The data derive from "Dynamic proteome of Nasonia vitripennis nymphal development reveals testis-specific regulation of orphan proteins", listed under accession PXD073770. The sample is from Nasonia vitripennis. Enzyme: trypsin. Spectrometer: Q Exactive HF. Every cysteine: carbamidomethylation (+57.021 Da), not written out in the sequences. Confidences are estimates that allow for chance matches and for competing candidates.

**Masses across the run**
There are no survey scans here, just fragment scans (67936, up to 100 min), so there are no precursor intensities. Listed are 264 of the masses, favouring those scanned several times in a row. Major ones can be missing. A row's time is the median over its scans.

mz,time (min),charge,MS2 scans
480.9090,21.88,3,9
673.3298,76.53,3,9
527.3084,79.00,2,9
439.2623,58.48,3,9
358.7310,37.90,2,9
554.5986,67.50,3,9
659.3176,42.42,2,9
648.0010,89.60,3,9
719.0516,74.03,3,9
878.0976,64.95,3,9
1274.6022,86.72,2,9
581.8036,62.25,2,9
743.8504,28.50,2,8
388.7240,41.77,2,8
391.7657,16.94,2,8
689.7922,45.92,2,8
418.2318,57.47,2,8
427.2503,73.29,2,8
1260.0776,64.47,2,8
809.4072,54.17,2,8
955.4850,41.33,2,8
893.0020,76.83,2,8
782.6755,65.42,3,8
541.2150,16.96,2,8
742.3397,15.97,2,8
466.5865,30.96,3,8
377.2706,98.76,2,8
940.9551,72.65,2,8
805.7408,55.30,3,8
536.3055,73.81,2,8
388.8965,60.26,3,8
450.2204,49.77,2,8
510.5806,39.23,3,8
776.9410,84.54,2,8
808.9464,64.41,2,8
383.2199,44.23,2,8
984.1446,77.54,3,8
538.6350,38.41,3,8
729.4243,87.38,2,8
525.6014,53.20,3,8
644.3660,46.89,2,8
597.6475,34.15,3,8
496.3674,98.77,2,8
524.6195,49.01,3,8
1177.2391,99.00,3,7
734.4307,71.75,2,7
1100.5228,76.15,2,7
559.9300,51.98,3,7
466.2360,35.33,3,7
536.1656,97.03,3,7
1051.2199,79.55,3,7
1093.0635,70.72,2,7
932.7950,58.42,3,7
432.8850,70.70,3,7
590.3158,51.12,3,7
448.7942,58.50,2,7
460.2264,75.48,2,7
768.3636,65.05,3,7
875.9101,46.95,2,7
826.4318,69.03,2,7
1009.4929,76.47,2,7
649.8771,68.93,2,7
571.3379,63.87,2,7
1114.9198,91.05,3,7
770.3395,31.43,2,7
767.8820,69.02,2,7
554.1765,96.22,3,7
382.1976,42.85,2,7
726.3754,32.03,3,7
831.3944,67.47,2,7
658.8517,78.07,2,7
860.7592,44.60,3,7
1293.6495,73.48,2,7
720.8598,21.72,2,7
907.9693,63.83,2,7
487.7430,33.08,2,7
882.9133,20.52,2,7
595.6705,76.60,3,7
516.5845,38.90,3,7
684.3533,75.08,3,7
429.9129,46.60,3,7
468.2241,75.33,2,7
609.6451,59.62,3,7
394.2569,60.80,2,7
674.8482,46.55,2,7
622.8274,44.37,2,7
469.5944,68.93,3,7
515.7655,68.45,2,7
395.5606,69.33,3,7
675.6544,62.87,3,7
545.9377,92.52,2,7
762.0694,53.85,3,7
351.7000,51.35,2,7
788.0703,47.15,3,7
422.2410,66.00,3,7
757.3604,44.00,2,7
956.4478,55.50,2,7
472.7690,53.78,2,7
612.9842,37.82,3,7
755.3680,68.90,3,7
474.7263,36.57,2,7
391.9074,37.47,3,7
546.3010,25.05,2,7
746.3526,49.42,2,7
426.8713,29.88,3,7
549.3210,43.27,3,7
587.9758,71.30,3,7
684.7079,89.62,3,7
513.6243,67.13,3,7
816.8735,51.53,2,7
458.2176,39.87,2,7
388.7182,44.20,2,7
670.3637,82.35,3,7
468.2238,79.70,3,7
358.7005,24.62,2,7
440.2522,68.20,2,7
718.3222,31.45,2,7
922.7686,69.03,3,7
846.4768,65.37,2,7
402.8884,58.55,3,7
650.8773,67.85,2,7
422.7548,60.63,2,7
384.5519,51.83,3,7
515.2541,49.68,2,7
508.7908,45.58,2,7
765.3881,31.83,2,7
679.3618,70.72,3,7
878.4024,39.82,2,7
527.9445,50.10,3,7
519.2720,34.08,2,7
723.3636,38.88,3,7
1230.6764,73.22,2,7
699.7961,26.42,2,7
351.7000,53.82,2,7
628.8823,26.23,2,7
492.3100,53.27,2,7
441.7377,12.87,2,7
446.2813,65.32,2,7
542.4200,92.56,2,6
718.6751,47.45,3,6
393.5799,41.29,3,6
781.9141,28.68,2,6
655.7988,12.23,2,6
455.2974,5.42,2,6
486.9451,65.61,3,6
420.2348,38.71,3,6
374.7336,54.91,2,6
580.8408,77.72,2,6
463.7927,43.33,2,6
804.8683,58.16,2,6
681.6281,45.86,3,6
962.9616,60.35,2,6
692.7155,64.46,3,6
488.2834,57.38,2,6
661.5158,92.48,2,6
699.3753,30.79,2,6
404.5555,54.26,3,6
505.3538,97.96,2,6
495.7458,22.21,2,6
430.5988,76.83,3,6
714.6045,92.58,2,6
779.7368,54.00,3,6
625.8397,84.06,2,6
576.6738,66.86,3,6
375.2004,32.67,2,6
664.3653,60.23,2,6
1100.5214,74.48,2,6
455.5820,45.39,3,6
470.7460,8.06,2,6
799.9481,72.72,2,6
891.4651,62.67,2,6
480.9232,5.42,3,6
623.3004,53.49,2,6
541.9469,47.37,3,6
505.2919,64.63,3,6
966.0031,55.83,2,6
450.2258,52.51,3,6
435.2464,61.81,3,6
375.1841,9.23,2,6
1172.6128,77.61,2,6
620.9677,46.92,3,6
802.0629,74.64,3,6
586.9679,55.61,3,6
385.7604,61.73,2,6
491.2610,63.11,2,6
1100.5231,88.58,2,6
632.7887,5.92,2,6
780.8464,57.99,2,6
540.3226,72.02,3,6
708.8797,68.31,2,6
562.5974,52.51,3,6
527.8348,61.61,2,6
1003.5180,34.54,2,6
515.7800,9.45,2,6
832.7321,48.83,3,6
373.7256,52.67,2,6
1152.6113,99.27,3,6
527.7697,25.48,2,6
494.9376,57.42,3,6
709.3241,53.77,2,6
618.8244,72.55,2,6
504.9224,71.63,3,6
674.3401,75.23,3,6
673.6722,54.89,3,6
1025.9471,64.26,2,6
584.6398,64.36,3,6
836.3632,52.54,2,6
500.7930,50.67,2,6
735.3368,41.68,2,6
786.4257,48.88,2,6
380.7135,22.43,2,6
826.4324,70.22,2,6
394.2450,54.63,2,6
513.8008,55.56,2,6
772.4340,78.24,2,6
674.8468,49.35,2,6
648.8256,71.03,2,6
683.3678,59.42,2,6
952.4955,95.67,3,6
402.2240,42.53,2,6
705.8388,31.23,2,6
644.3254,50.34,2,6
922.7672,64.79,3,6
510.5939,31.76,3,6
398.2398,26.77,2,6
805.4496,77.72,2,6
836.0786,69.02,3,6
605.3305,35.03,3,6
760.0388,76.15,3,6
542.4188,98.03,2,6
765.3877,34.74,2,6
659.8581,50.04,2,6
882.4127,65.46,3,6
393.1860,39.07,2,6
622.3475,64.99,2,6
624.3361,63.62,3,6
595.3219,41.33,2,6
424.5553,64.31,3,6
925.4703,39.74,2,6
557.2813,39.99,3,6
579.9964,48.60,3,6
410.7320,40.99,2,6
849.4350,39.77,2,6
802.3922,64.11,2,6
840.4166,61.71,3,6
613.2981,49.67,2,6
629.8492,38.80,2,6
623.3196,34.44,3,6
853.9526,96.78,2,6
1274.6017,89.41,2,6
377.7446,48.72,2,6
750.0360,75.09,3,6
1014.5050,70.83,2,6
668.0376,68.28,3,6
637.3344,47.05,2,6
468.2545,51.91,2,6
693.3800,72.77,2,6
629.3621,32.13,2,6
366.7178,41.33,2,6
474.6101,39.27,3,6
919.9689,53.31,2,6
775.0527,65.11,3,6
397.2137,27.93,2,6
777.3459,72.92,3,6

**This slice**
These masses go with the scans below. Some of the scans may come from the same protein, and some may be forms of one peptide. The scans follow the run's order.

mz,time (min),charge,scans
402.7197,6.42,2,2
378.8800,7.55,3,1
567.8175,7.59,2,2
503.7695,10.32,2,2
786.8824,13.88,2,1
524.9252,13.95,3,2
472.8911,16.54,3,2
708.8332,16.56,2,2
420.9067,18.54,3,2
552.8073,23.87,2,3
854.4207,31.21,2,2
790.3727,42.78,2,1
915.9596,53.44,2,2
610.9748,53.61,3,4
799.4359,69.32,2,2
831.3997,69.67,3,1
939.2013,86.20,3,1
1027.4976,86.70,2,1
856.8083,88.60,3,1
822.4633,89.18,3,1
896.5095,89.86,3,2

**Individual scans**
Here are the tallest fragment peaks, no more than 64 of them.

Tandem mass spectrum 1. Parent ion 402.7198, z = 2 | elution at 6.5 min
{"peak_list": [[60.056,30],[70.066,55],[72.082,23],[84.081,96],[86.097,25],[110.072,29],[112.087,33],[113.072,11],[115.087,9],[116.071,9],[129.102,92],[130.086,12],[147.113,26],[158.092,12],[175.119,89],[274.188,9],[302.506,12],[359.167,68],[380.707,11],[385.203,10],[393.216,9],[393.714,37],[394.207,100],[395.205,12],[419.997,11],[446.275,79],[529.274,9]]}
Annotated peaks: none
Leading candidate: no confident match

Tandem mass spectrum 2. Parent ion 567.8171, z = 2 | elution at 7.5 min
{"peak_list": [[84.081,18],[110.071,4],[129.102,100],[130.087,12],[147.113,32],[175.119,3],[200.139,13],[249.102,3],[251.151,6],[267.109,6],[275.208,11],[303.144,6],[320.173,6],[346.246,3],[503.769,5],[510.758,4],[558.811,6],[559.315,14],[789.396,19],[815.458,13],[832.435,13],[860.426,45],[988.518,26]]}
Annotated peaks: Imm-K-NH3 at 84.081, y1-H2O at 129.102, y1-NH3 at 130.087, y1 at 147.113, int AK at 200.139, y2 at 275.208, b2-NH3 at 303.144, b2 at 320.173, y3 at 346.246, precursor-H2O^2+ at 558.811, b7 at 789.396, y8 at 815.458, a8 at 832.435, b8 at 860.426, b9 at 988.518
Leading candidate: YRPETAAAKK
Posterior probability: 90%

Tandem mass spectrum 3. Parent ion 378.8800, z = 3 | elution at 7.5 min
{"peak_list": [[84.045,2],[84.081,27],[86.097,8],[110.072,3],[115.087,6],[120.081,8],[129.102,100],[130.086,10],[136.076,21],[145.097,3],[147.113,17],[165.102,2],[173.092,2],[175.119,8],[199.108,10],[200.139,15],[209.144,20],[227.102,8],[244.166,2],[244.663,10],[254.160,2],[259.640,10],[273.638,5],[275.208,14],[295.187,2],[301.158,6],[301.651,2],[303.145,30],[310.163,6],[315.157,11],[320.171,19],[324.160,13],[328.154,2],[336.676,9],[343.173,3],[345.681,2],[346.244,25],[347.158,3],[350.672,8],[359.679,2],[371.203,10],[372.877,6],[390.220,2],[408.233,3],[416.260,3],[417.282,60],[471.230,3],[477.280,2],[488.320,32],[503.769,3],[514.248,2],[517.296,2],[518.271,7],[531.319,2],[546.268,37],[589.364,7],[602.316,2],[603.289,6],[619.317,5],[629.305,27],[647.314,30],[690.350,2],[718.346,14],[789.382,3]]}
The same neutral mass as scan 2, at another charge and at about the same time. The peaks in common include that scan's b2, b7, y1, y2 and y3.
Annotated peaks: Imm-E-H2O at 84.045, Imm-K-NH3 at 84.081, y1-H2O at 129.102, y1-NH3 at 130.086, Imm-Y at 136.076, int TA-CO at 145.097, y1 at 147.113, int TA at 173.092, int PE-CO at 199.108, int AK at 200.139, y4^2+ at 209.144, int PE at 227.102, y5^2+ at 244.663, int RP at 254.160, b4^2+ at 273.638, y2 at 275.208, y6^2+ at 295.187, b2-NH3 at 303.145, b5-H2O^2+ at 315.157, b2 at 320.171, b5^2+ at 324.160, y3 at 346.244, b6-H2O^2+ at 350.672, b6^2+ at 359.679, precursor-H2O^3+ at 372.877, y8^2+ at 408.233, y4 at 417.282, y9-H2O^2+ at 477.280, y5 at 488.320, a4 at 518.271, b4 at 546.268, y6 at 589.364, a5 at 619.317, b5-H2O at 629.305, b5 at 647.314, b6 at 718.346, b7 at 789.382
Leading candidate: YRPETAAAKK
Posterior probability: 99%

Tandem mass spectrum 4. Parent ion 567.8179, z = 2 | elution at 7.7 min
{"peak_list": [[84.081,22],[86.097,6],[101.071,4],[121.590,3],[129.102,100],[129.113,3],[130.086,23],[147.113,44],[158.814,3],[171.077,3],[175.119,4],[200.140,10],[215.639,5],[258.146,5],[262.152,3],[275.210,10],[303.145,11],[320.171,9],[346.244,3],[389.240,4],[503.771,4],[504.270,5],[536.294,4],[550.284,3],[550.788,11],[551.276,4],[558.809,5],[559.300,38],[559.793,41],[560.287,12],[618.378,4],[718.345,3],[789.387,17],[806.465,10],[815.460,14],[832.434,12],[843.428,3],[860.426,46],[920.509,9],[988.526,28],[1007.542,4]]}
The same precursor as scan 2 and at about the same time. Recurring here: that scan's b2, b7, b8, b9, y1, y2, y3 and y8.
Annotated peaks: Imm-K-NH3 at 84.081, y1-H2O at 129.102, Imm-R at 129.113, y1-NH3 at 130.086, y1 at 147.113, int AK at 200.140, y2 at 275.210, b2-NH3 at 303.145, b2 at 320.171, y3 at 346.244, precursor-H2O^2+ at 558.809, precursor-NH3^2+ at 559.300, b6 at 718.345, b7 at 789.387, y8 at 815.460, a8 at 832.434, b8 at 860.426, b9 at 988.526
Leading candidate: YRPETAAAKK
Posterior probability: 99%

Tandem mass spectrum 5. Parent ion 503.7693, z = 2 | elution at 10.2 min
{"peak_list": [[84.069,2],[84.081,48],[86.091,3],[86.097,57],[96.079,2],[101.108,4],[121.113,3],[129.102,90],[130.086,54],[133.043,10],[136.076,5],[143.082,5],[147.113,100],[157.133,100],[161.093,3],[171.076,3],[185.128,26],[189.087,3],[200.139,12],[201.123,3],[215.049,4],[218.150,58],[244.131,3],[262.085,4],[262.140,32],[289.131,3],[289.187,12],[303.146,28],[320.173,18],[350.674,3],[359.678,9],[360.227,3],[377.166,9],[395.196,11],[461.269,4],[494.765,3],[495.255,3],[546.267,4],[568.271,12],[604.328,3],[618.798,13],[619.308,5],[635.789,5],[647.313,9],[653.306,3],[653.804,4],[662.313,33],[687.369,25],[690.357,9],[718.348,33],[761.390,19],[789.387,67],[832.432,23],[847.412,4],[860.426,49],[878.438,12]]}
Relative to scan 3, the neutral mass is about 128.09 Da lighter. The peaks in common include that scan's b2, b4, b5, b6, b6^2+, b7 and y1. Moved by the same mass: scan 3's y3 to 218.150 (y2 here), y4 to 289.187 (y3 here), y5 to 360.227 (y4 here), y6 to 461.269 (y5 here).
Annotated peaks: Imm-K-NH3 at 84.081, Imm-K at 101.108, y1-H2O at 129.102, y1-NH3 at 130.086, Imm-Y at 136.076, int AA at 143.082, y1 at 147.113, y2-H2O at 200.139, y2-NH3 at 201.123, y2 at 218.150, int TAA at 244.131, y3 at 289.187, b2-NH3 at 303.146, b2 at 320.173, b6-H2O^2+ at 350.674, b6^2+ at 359.678, y4 at 360.227, b7^2+ at 395.196, y5 at 461.269, precursor-H2O^2+ at 494.765, precursor-NH3^2+ at 495.255, b4 at 546.267, b5 at 647.313, y7 at 687.369, a6 at 690.357, b6 at 718.348, a7 at 761.390, b7 at 789.387, a8 at 832.432, b8 at 860.426
Leading candidate: YRPETAAAK
Posterior probability: 99%

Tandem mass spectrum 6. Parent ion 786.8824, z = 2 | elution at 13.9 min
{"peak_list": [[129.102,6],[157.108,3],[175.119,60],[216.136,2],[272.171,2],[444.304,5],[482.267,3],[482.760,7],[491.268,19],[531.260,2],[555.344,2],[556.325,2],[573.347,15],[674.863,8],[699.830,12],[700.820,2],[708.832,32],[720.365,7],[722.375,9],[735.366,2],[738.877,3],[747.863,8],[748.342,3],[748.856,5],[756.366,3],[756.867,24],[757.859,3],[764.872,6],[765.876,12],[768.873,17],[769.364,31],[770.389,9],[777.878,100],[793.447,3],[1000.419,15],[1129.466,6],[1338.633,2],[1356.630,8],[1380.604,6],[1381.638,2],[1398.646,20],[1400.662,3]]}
Annotated peaks: y1-H2O at 157.108, y1 at 175.119, y3 at 444.304, y7-H2O^2+ at 482.267, y7-NH3^2+ at 482.760, y7^2+ at 491.268, y4-H2O at 555.344, y4-NH3 at 556.325, y4 at 573.347, b11^2+ at 699.830, b6 at 748.342, precursor-H2O^2+ at 777.878, b8 at 1000.419, b9 at 1129.466, b11-NH3 at 1381.638, b11 at 1398.646
Leading candidate: TNFNDRHDEIRR
Posterior probability: 90%

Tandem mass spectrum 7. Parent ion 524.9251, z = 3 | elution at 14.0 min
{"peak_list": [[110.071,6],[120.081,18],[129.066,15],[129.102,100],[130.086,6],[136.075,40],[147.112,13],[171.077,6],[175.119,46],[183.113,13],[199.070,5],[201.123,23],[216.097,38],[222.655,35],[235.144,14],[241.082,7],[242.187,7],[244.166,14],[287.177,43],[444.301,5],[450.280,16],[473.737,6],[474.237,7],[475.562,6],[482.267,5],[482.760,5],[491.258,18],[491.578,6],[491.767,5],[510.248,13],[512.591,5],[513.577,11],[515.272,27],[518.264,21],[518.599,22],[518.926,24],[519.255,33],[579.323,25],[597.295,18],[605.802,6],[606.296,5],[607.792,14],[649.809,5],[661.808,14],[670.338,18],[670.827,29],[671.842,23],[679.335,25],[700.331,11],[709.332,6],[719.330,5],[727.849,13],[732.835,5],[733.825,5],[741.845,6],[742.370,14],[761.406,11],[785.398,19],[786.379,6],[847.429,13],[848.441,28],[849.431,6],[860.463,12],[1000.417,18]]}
Same neutral mass as scan 6, at another charge and at about the same time. The peaks in common include that scan's b8, y1 and y3.
Annotated peaks: Imm-H at 110.071, Imm-F at 120.081, y1 at 175.119, b2-NH3 at 199.070, b2 at 216.097, y3^2+ at 222.655, y4^2+ at 287.177, y3 at 444.301, y7-H2O^2+ at 482.267, y7-NH3^2+ at 482.760, precursor-H2O^3+ at 518.926, y9-NH3^2+ at 597.295, y9^2+ at 605.802, y10-H2O^2+ at 670.338, y10-NH3^2+ at 670.827, y10^2+ at 679.335, y11-NH3^2+ at 727.849, b8 at 1000.417
Leading candidate: TNFNDRHDEIRR
Posterior probability: 90%

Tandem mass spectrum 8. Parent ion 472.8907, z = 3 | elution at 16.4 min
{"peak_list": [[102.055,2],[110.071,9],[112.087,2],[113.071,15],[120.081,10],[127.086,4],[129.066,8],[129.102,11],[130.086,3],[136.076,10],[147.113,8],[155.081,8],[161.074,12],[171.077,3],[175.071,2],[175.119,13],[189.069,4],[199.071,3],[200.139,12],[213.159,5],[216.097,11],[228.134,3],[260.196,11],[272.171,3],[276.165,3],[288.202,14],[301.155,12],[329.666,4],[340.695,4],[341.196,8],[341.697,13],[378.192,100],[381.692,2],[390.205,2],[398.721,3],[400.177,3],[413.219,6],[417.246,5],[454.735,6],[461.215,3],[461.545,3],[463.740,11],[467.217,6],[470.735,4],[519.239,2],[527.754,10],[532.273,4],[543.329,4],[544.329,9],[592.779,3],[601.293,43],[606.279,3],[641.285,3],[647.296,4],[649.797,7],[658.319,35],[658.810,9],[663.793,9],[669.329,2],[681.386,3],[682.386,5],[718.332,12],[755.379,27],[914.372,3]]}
Relative to scan 6, this peptide measures about 156.10 Da lighter. Shared peaks include that scan's y1. Moved by the same mass, divided by the ion's charge: scan 6's y3 to 288.202 (y2 here), y4 to 417.246 (y3 here), y7^2+ to 413.219 (y6^2+ here).
Annotated peaks: Imm-E at 102.055, Imm-H at 110.071, Imm-R-NH3 at 112.087, Imm-F at 120.081, y1 at 175.119, b2-NH3 at 199.071, b2 at 216.097, y2 at 288.202, y6^2+ at 413.219, y3 at 417.246, precursor-NH3^3+ at 467.217, y7^2+ at 470.735, y8-NH3^2+ at 519.239, y8^2+ at 527.754, y4 at 532.273, y9-NH3^2+ at 592.779, y9^2+ at 601.293, y10-NH3^2+ at 649.797, y10^2+ at 658.319, y5 at 669.329
Leading candidate: TNFNDRHDEIR
Posterior probability: 99%

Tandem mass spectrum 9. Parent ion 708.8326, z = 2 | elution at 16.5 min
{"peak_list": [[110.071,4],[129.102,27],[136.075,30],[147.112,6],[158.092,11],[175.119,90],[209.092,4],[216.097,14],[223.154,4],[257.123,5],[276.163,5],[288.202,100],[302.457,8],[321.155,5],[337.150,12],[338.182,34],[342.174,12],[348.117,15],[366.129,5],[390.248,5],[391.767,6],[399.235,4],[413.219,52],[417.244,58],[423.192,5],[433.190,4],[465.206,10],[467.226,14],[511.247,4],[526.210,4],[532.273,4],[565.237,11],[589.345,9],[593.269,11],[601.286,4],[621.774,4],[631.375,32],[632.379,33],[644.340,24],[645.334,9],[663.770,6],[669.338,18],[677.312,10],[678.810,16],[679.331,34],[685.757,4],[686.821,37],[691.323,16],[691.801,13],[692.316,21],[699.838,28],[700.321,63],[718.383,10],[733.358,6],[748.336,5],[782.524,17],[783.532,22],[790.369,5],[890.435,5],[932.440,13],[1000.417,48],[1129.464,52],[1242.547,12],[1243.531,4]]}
The same neutral mass as scan 8, at another charge and at about the same time. The peaks in common include that scan's b2, y1, y2, y3, y4, y6^2+ and y9^2+.
Annotated peaks: Imm-H at 110.071, y1-NH3 at 158.092, y1 at 175.119, b2 at 216.097, y2 at 288.202, y3-H2O at 399.235, y6^2+ at 413.219, y3 at 417.244, y4 at 532.273, b9^2+ at 565.237, y9^2+ at 601.286, b10^2+ at 621.774, precursor-NH3^2+ at 700.321, b6 at 748.336, b8 at 1000.417, b9 at 1129.464, b10 at 1242.547
Leading candidate: TNFNDRHDEIR
Posterior probability: 99%

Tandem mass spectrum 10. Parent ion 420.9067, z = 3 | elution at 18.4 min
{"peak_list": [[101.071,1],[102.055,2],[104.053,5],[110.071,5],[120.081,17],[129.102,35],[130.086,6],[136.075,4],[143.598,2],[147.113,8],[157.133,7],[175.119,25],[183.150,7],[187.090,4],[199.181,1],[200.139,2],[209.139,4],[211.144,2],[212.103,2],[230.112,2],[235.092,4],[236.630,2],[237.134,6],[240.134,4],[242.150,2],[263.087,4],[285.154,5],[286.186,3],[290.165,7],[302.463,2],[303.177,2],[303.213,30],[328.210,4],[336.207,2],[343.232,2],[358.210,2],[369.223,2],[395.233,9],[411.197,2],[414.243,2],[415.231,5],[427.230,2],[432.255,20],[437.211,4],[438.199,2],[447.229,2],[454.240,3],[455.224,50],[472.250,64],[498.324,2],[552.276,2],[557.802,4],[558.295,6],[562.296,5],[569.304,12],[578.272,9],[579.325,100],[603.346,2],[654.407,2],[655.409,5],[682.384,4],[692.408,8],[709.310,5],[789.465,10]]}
Annotated peaks: Imm-Q at 101.071, Imm-E at 102.055, b2-H2O^2+ at 120.081, y2-NH3^2+ at 143.598, y1 at 175.119, int PL-CO at 183.150, int PL at 211.144, int NP at 212.103, int QT at 230.112, b4^2+ at 236.630, b2-NH3 at 240.134, b5^2+ at 285.154, y2-NH3 at 286.186, y4^2+ at 290.165, y2 at 303.213, b3 at 358.210, y6^2+ at 395.233, y3-H2O at 414.243, b7^2+ at 415.231, y3 at 432.255, b4-H2O at 454.240, b4-NH3 at 455.224, b4 at 472.250, b5-NH3 at 552.276, y9-H2O^2+ at 557.802, y9-NH3^2+ at 558.295, y4-NH3 at 562.296, b5 at 569.304, y4 at 579.325, b6 at 682.384, y5 at 692.408, y6 at 789.465
Leading candidate: KQTNPLFEKR
Posterior probability: 99%

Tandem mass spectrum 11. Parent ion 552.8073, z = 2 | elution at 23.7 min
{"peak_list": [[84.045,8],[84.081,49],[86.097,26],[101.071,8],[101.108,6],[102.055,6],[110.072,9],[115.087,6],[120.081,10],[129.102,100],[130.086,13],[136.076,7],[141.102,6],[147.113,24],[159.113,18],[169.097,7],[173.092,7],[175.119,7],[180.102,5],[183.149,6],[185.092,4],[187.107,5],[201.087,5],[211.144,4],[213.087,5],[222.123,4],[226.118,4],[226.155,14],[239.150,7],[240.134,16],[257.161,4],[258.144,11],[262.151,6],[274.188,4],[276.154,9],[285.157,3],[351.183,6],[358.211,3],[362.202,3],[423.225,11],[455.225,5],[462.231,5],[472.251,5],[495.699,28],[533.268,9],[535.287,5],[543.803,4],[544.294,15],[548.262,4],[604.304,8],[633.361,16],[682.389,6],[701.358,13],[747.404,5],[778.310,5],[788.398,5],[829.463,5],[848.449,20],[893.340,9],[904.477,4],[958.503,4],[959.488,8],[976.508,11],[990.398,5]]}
Against scan 10, the neutral mass is about 156.10 Da lighter. Recurring here: that scan's b3, b4, b5^2+ and b6. Shifted by that mass: that scan's y2 to 147.113 (y1 here), y3 to 276.154 (y2 here), y4 to 423.225 (y3 here), y6 to 633.361 (y5 here).
Annotated peaks: Imm-E-H2O at 84.045, Imm-K-NH3 at 84.081, Imm-L/I at 86.097, Imm-Q at 101.071, a1 at 101.108, Imm-E at 102.055, Imm-F at 120.081, y1-H2O at 129.102, y1-NH3 at 130.086, y1 at 147.113, b2-H2O at 239.150, b2-NH3 at 240.134, b2 at 257.161, y2-H2O at 258.144, y2 at 276.154, b5^2+ at 285.157, b3 at 358.211, y3 at 423.225, b4-NH3 at 455.225, b4 at 472.251, precursor-H2O^2+ at 543.803, precursor-NH3^2+ at 544.294, y5 at 633.361, b6 at 682.389, y6 at 747.404, b7 at 829.463, y7 at 848.449, b8 at 958.503, y8-NH3 at 959.488, y8 at 976.508
Leading candidate: KQTNPLFEK
Posterior probability: 99%

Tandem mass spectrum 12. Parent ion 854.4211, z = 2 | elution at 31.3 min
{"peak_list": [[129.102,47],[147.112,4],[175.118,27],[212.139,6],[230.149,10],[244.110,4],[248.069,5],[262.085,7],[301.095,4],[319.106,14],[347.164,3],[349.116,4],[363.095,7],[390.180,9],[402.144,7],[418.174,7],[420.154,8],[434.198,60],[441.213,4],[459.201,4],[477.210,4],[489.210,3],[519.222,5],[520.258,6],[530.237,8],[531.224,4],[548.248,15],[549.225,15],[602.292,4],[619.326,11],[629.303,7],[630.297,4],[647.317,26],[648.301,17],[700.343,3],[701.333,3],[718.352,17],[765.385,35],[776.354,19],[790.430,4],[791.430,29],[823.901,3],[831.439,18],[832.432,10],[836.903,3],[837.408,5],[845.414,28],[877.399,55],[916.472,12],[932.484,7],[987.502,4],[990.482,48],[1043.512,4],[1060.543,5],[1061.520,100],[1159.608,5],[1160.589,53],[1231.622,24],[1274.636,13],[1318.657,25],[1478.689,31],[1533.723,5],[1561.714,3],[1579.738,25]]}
Annotated peaks: y1 at 175.118, b2-H2O at 212.139, b2 at 230.149, int CS at 248.069, int TC at 262.085, int CSA-H2O at 301.095, int CSA at 319.106, y3 at 347.164, int TCS at 349.116, b3 at 390.180, int CSAV at 418.174, int TCSA at 420.154, y4 at 434.198, b4-H2O at 459.201, b4 at 477.210, b5-H2O at 530.237, b5-NH3 at 531.224, b5 at 548.248, y5 at 549.225, a6 at 619.326, b6-H2O at 629.303, b6 at 647.317, b7-H2O at 700.343, b7-NH3 at 701.333, b7 at 718.352, y7 at 776.354, b8 at 831.439, precursor-H2O^2+ at 845.414, y8 at 877.399, b9 at 932.484, y9 at 990.482, b10-NH3 at 1043.512, b10 at 1060.543, y10 at 1061.520, b11 at 1159.608, y11 at 1160.589, y12 at 1231.622, b12 at 1274.636, y13 at 1318.657, y14 at 1478.689, b15 at 1533.723, y15-H2O at 1561.714, y15 at 1579.738
Leading candidate: KTCSAVALTQVDSGDR
Posterior probability: 99%

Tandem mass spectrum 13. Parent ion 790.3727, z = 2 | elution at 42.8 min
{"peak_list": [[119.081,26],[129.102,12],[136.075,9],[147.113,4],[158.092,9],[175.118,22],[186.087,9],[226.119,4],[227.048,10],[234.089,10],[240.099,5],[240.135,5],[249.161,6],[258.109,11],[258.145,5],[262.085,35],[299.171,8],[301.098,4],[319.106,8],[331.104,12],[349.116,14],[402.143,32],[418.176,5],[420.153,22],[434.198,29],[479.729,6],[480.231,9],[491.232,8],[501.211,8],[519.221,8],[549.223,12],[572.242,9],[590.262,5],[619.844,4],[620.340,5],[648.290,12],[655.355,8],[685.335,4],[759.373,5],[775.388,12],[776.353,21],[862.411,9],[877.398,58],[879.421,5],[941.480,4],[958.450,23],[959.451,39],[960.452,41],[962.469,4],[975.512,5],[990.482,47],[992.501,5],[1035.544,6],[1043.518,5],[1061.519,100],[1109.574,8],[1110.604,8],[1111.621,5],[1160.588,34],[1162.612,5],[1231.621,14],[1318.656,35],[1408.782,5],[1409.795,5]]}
Against scan 12, the neutral mass is about 128.10 Da lighter. Recurring here: that scan's y5, y7, y8, y9, y10, y11, y12 and y13. Shifted by that mass: that scan's b3 to 262.085 (b2 here), b4 to 349.116 (b3 here), b5 to 420.153 (b4 here), b6 to 519.221 (b5 here), b7 to 590.262 (b6 here).
Annotated peaks: y1-NH3 at 158.092, y1 at 175.118, a2 at 234.089, int SAV-H2O at 240.135, int SAV at 258.145, b2 at 262.085, int CSA-H2O at 301.098, int CSA at 319.106, b3-H2O at 331.104, b3 at 349.116, b4-H2O at 402.143, int CSAV at 418.176, b4 at 420.153, y4 at 434.198, b5-H2O at 501.211, b5 at 519.221, y5 at 549.223, b6-H2O at 572.242, b6 at 590.262, y6 at 648.290, b7-H2O at 685.335, y7 at 776.353, y8 at 877.398, y9 at 990.482, y10 at 1061.519, y11 at 1160.588, y12 at 1231.621, y13 at 1318.656
Leading candidate: TCSAVALTQVDSGDR
Posterior probability: 99%

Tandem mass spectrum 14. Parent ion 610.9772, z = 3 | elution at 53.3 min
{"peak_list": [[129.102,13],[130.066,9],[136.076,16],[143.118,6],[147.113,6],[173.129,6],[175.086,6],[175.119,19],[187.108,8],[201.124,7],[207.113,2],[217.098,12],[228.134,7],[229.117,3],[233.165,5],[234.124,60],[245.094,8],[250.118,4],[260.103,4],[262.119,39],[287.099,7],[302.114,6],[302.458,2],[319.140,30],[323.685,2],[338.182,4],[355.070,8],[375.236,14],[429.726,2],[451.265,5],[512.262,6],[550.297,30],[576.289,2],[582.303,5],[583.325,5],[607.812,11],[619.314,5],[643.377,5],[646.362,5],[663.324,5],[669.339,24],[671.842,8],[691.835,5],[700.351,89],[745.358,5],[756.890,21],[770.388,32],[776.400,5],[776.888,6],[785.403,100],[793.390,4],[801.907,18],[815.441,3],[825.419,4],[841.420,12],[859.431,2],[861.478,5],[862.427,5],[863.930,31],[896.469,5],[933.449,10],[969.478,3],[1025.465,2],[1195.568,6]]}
Annotated peaks: int LS-CO at 173.129, y1 at 175.119, int LS at 201.124, int GIG at 228.134, int DI at 229.117, a2 at 234.124, b2-NH3 at 245.094, b2 at 262.119, b3-NH3 at 302.114, b3 at 319.140, y5^2+ at 323.685, y3 at 375.236, y7^2+ at 429.726, y9^2+ at 550.297, y10^2+ at 607.812, y5 at 646.362, y11-NH3^2+ at 663.324, y11^2+ at 671.842, y12-NH3^2+ at 691.835, y12^2+ at 700.351, y13^2+ at 756.890, y14-H2O^2+ at 776.400, y14^2+ at 785.403, y7-NH3 at 841.420, y8-NH3 at 969.478
Leading candidate: NFGIGQDIQPDRDLSR
Posterior probability: 99%

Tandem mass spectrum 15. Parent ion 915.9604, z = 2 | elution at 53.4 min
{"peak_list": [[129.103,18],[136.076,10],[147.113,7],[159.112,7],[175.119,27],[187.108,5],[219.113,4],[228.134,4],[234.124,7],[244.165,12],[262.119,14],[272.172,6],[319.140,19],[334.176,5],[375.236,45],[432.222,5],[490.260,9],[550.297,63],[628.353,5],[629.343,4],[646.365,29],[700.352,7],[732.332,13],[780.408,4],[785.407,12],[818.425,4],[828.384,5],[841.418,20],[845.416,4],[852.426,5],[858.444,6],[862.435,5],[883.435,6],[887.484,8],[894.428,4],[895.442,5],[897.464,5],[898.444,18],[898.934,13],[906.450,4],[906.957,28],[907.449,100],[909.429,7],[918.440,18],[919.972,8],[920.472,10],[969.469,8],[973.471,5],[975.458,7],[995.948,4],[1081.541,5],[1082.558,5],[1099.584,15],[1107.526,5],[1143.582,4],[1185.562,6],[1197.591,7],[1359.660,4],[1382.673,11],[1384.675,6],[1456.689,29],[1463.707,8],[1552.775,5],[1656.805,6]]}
Same neutral mass as scan 14, at another charge and at about the same time. Shared peaks include that scan's b2, b3, y1, y3, y5, y9^2+, y12^2+ and y14^2+.
Annotated peaks: y1 at 175.119, int GIG at 228.134, a2 at 234.124, b2 at 262.119, b3 at 319.140, y3 at 375.236, b4 at 432.222, y4 at 490.260, y9^2+ at 550.297, y5-H2O at 628.353, y5-NH3 at 629.343, y5 at 646.365, y12^2+ at 700.352, b7 at 732.332, y14^2+ at 785.407, b8-NH3 at 828.384, y7-NH3 at 841.418, b8 at 845.416, y7 at 858.444, precursor-H2O^2+ at 906.957, precursor-NH3^2+ at 907.449, y8-NH3 at 969.469, b9 at 973.471, y9-NH3 at 1082.558, y9 at 1099.584, b11 at 1185.562, y10-NH3 at 1197.591, y12-NH3 at 1382.673, b13 at 1456.689, y14-NH3 at 1552.775, b15 at 1656.805
Leading candidate: NFGIGQDIQPDRDLSR
Posterior probability: 99%

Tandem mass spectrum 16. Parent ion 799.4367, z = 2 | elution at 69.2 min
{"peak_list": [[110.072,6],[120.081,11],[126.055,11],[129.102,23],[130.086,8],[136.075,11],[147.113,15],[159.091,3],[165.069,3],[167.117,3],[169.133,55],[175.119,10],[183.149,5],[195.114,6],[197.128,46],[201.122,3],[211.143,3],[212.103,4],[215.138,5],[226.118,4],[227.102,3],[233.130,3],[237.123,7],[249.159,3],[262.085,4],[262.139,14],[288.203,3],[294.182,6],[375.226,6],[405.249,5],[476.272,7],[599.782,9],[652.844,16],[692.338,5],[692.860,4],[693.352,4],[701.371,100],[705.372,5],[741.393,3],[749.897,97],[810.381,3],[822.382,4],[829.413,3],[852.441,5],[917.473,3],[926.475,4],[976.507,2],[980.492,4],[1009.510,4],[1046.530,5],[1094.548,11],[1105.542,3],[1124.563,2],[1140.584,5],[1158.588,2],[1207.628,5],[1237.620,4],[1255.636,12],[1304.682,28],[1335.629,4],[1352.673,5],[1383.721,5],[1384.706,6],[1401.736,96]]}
Annotated peaks: Imm-F at 120.081, y1-H2O at 129.102, y1-NH3 at 130.086, y1 at 147.113, int PP-CO at 167.117, a2 at 169.133, int PI-CO at 183.149, int PP at 195.114, b2 at 197.128, int PI at 211.143, int TL at 215.138, y2 at 262.139, b3 at 294.182, y3 at 375.226, int PPPI at 405.249, y4 at 476.272, y11^2+ at 652.844, y12-NH3^2+ at 692.860, y12^2+ at 701.371, y6 at 705.372, y13^2+ at 749.897, y7 at 852.441, y9 at 1094.548, y10 at 1207.628, y11 at 1304.682, y12-H2O at 1383.721, y12-NH3 at 1384.706, y12 at 1401.736
Leading candidate: VPPPINQFTQTLDK
Posterior probability: 99%

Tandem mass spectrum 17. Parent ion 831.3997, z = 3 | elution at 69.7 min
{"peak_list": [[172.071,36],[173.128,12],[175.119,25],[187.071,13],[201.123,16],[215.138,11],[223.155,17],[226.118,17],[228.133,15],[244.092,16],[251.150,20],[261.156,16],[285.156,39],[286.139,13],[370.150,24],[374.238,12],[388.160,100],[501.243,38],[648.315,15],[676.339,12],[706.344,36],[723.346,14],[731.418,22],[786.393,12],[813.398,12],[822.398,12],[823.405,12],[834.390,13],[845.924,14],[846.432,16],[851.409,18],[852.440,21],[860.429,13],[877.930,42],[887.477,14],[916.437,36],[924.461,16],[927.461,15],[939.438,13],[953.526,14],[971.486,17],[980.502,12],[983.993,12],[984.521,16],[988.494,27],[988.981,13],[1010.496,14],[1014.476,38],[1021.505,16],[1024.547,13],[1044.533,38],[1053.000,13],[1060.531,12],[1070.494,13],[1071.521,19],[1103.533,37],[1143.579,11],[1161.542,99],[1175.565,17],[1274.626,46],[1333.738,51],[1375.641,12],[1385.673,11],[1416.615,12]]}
Annotated peaks: none
Leading candidate: unknown

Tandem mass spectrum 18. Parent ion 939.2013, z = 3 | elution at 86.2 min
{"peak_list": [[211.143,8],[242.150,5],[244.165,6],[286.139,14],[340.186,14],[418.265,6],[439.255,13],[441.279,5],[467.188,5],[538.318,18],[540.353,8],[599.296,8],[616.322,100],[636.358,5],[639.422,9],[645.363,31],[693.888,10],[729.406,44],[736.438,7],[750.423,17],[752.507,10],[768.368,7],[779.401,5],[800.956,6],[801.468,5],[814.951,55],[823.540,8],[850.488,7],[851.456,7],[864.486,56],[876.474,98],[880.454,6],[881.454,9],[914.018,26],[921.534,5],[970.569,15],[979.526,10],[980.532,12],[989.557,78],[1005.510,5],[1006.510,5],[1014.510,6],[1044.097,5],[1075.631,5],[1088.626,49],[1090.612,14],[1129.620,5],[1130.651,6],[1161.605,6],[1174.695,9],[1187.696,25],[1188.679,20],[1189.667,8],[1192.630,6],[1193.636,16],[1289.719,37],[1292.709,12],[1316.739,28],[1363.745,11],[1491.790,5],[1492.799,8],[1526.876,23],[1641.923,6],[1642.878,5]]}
Annotated peaks: int PI at 211.143, int QL at 242.150, int PIE at 340.186, int PIEV at 439.255, b4 at 441.279, int HDVD at 467.188, b10^2+ at 538.318, b5 at 540.353, y5-NH3 at 599.296, y5 at 616.322, b12-H2O^2+ at 636.358, b6 at 639.422, b12^2+ at 645.363, b13^2+ at 693.888, y6 at 729.406, b14^2+ at 750.423, b7 at 752.507, b15^2+ at 814.951, b8 at 823.540, b16^2+ at 864.486, y7 at 876.474, b17^2+ at 914.018, b18^2+ at 970.569, y8 at 989.557, b19^2+ at 1044.097, b10 at 1075.631, y9 at 1088.626, y20-H2O^2+ at 1129.620, b11 at 1174.695, y10 at 1187.696, b12 at 1289.719, y11 at 1316.739, y13 at 1526.876
Leading candidate: KAQLVVIAHDVDPIEVVLFLPALCR
Posterior probability: 99%

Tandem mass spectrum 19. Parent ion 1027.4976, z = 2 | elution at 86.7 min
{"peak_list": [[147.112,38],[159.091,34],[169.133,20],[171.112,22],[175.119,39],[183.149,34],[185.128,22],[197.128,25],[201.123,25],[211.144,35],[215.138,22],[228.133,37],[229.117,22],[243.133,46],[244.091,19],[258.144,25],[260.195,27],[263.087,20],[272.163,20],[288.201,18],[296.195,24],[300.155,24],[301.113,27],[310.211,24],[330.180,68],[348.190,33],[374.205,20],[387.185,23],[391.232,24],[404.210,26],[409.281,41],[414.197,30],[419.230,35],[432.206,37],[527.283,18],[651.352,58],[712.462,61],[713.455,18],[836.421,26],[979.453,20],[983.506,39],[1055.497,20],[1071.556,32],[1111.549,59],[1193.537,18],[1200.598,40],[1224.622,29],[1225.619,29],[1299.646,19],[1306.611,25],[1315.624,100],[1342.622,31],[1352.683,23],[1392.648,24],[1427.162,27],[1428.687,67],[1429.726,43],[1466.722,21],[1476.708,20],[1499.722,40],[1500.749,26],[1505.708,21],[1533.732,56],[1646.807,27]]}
Annotated peaks: Imm-W at 159.091, y1 at 175.119, a2 at 201.123, b2 at 229.117, y7 at 836.421, y8 at 983.506, y9 at 1111.549, y10 at 1224.622, y10 isotope at 1225.619, y11 at 1352.683, y12 at 1466.722
Leading candidate: LDDGWNQIQFNLADFTR with an M+1 precursor
Posterior probability: 99%

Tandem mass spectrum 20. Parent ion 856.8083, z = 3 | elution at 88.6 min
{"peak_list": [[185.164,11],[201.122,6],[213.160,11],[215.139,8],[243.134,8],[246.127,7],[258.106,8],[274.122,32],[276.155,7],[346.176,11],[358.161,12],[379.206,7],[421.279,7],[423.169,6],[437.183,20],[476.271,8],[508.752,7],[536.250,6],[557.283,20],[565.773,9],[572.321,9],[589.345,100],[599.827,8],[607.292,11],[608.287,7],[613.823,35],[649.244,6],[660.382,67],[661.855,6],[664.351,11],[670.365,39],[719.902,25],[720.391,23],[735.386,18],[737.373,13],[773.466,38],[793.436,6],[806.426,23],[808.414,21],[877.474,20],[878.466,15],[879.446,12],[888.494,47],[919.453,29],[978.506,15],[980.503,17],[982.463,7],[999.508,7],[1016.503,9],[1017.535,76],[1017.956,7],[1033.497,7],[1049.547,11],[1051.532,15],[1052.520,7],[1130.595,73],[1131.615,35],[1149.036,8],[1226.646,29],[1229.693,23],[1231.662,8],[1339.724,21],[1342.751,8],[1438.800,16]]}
Annotated peaks: int LV-CO at 185.164, int LV at 213.160, int IE-CO at 215.139, int IE at 243.134, int IED at 358.161, y3 at 379.206, int PPLL at 421.279, b9^2+ at 508.752, b10^2+ at 557.283, y5-NH3 at 572.321, y5 at 589.345, b11^2+ at 613.823, y6 at 660.382, b12-NH3^2+ at 661.855, b12^2+ at 670.365, b13^2+ at 719.902, y7 at 773.466, y8 at 888.494, b8 at 919.453, b9 at 1016.503, y9 at 1017.535, b11 at 1226.646, y11 at 1229.693, b12 at 1339.724, b13 at 1438.800
Leading candidate: GLFTQKEDPPLLVIEDLAPLGFR
Posterior probability: 99%
Probable co-eluting peptide: LCYVALDFEQEM(ox)ATAAASTSLEK, 3+, precursor 855.40. Ions: b2 at 274.122, y2 at 276.155, b3 at 437.183, y4 at 476.271, b4 at 536.250, b5 at 607.292, y6 at 664.351, y7 at 735.386, y8 at 806.426, y10 at 978.506, b8 at 982.463, y11 at 1049.547

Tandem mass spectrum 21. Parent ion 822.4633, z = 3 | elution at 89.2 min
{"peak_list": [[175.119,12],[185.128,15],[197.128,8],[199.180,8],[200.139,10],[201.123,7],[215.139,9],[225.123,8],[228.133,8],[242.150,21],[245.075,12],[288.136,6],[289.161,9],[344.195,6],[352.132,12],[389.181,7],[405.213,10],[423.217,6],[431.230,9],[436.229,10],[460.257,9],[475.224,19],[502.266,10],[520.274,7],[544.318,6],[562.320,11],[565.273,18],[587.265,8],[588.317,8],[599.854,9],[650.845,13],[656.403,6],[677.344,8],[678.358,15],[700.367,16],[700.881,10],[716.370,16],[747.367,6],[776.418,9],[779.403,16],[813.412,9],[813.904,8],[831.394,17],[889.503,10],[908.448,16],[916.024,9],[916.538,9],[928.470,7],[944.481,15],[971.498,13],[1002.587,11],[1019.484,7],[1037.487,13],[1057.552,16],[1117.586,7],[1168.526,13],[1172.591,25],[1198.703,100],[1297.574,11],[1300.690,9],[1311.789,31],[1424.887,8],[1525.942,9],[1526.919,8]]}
Annotated peaks: b2 at 185.128, y2-H2O at 200.139, y2-NH3 at 201.123, int GMV at 288.136, int YGM at 352.132, b4 at 405.213, y5-H2O at 544.318, y5 at 562.320, y11^2+ at 599.854, y12^2+ at 656.403, y6 at 677.344, y7 at 776.418, y8 at 889.503, y17^2+ at 916.024, y9 at 1002.587, y11 at 1198.703, y12 at 1311.789, y13 at 1424.887, y14 at 1525.942
Leading candidate: ALYGMVASFTILPVLLVDKSEAK
Posterior probability: 99%
Probable co-eluting peptide: LQPDPLFGSTLEMEETLENFR, 3+, precursor 822.73. Ions: y1 at 175.119, b2 at 242.150, y3 at 436.229, y4 at 565.273, y5 at 678.358, y6 at 779.403, y7 at 908.448, y8 at 1037.487, y9 at 1168.526, y10 at 1297.574

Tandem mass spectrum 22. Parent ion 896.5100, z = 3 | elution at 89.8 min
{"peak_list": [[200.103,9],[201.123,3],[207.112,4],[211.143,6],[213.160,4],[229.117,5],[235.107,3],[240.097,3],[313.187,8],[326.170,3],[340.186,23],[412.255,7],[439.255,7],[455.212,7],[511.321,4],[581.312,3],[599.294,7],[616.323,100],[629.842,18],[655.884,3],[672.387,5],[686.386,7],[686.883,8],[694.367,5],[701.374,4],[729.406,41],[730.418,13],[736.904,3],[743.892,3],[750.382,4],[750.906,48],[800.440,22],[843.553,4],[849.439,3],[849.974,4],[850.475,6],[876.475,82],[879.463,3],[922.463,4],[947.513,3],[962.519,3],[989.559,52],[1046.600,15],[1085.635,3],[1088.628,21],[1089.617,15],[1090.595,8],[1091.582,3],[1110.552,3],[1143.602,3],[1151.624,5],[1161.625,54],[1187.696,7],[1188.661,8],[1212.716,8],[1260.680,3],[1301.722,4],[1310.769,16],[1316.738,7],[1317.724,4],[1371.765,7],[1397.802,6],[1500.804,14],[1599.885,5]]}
Against scan 18, the neutral mass is about 128.07 Da lighter. The peaks in common include scan 18's y5, y6, y7, y8, y9, y10 and y11. Moved by the same mass, divided by the ion's charge: that scan's b11 to 1046.600 (b10 here), b12 to 1161.625 (b11 here), b12^2+ to 581.312 (b11^2+ here), b13^2+ to 629.842 (b12^2+ here), b14^2+ to 686.386 (b13^2+ here).
Annotated peaks: b2 at 200.103, int EV-CO at 201.123, int PI at 211.143, int LV at 213.160, int EV at 229.117, b3 at 313.187, int DPI at 326.170, int PIE at 340.186, b4 at 412.255, int PIEV at 439.255, int DPIE at 455.212, b5 at 511.321, b11^2+ at 581.312, y5-NH3 at 599.294, y5 at 616.323, b12^2+ at 629.842, b13^2+ at 686.386, b13^2+ isotope at 686.883, y6 at 729.406, b14^2+ at 750.906, b15^2+ at 800.440, b16^2+ at 849.974, b16^2+ isotope at 850.475, y7 at 876.475, y8 at 989.559, b10 at 1046.600, y9 at 1088.628, b11 at 1161.625, y10 at 1187.696, y11 at 1316.738, b13 at 1371.765, b14 at 1500.804, b15 at 1599.885
Leading candidate: AQLVVIAHDVDPIEVVLFLPALCR
Posterior probability: 90%

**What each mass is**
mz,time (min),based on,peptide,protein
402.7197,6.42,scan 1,not assigned,-
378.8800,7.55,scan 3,YRPETAAAKK,60S ribosomal protein L7a (A0A7M6UVP5)
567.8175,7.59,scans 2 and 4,YRPETAAAKK,60S ribosomal protein L7a (A0A7M6UVP5)
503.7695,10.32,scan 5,YRPETAAAK,60S ribosomal protein L7a (A0A7M6UVP5)
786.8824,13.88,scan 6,TNFNDRHDEIRR,60S ribosomal protein L7a (A0A7M6UVP5)
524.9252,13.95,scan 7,TNFNDRHDEIRR,60S ribosomal protein L7a (A0A7M6UVP5)
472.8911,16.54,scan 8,TNFNDRHDEIR,60S ribosomal protein L7a (A0A7M6UVP5)
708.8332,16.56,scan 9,TNFNDRHDEIR,60S ribosomal protein L7a (A0A7M6UVP5)
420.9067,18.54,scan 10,KQTNPLFEKR,60S ribosomal protein L7a (A0A7M6UVP5)
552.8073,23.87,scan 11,KQTNPLFEK,60S ribosomal protein L7a (A0A7M6UVP5)
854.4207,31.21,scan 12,KTCSAVALTQVDSGDR,60S ribosomal protein L7a (A0A7M6UVP5)
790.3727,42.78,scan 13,TCSAVALTQVDSGDR,60S ribosomal protein L7a (A0A7M6UVP5)
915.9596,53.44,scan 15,NFGIGQDIQPDRDLSR,60S ribosomal protein L7a (A0A7M6UVP5)
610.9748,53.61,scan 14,NFGIGQDIQPDRDLSR,60S ribosomal protein L7a (A0A7M6UVP5)
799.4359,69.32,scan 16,VPPPINQFTQTLDK,60S ribosomal protein L7a (A0A7M6UVP5)
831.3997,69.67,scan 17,not assigned,-
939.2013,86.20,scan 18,KAQLVVIAHDVDPIEVVLFLPALCR,60S ribosomal protein L7a (A0A7M6UVP5)
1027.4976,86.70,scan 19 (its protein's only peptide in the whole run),LDDGWNQIQFNLADFTR with an M+1 precursor,CFA20 domain-containing protein (A0A7M7G7G7) (rests on one peptide)
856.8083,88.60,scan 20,GLFTQKEDPPLLVIEDLAPLGFR,CHK kinase-like domain-containing protein (A0A7M7QF70)
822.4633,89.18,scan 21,ALYGMVASFTILPVLLVDKSEAK,CHK kinase-like domain-containing protein (A0A7M7QF70)
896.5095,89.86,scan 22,AQLVVIAHDVDPIEVVLFLPALCR,60S ribosomal protein L7a (A0A7M6UVP5)

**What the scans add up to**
- Scans 2, 3, 4, 5, 6, 7, 8, 9, 10, 11, 12, 13, 14, 15, 16, 18 and 22: 12 peptides of 60S ribosomal protein L7a (A0A7M6UVP5). These scans cover residues 28-37, 40-55, 78-91, 104-113, 153-177, 199-214 and 226-237 of its 268 residues.
- Scans 20 and 21: 2 peptides of CHK kinase-like domain-containing protein (100115890, A0A7M7QF70). These scans cover residues 122-144 and 358-380 of its 421 residues.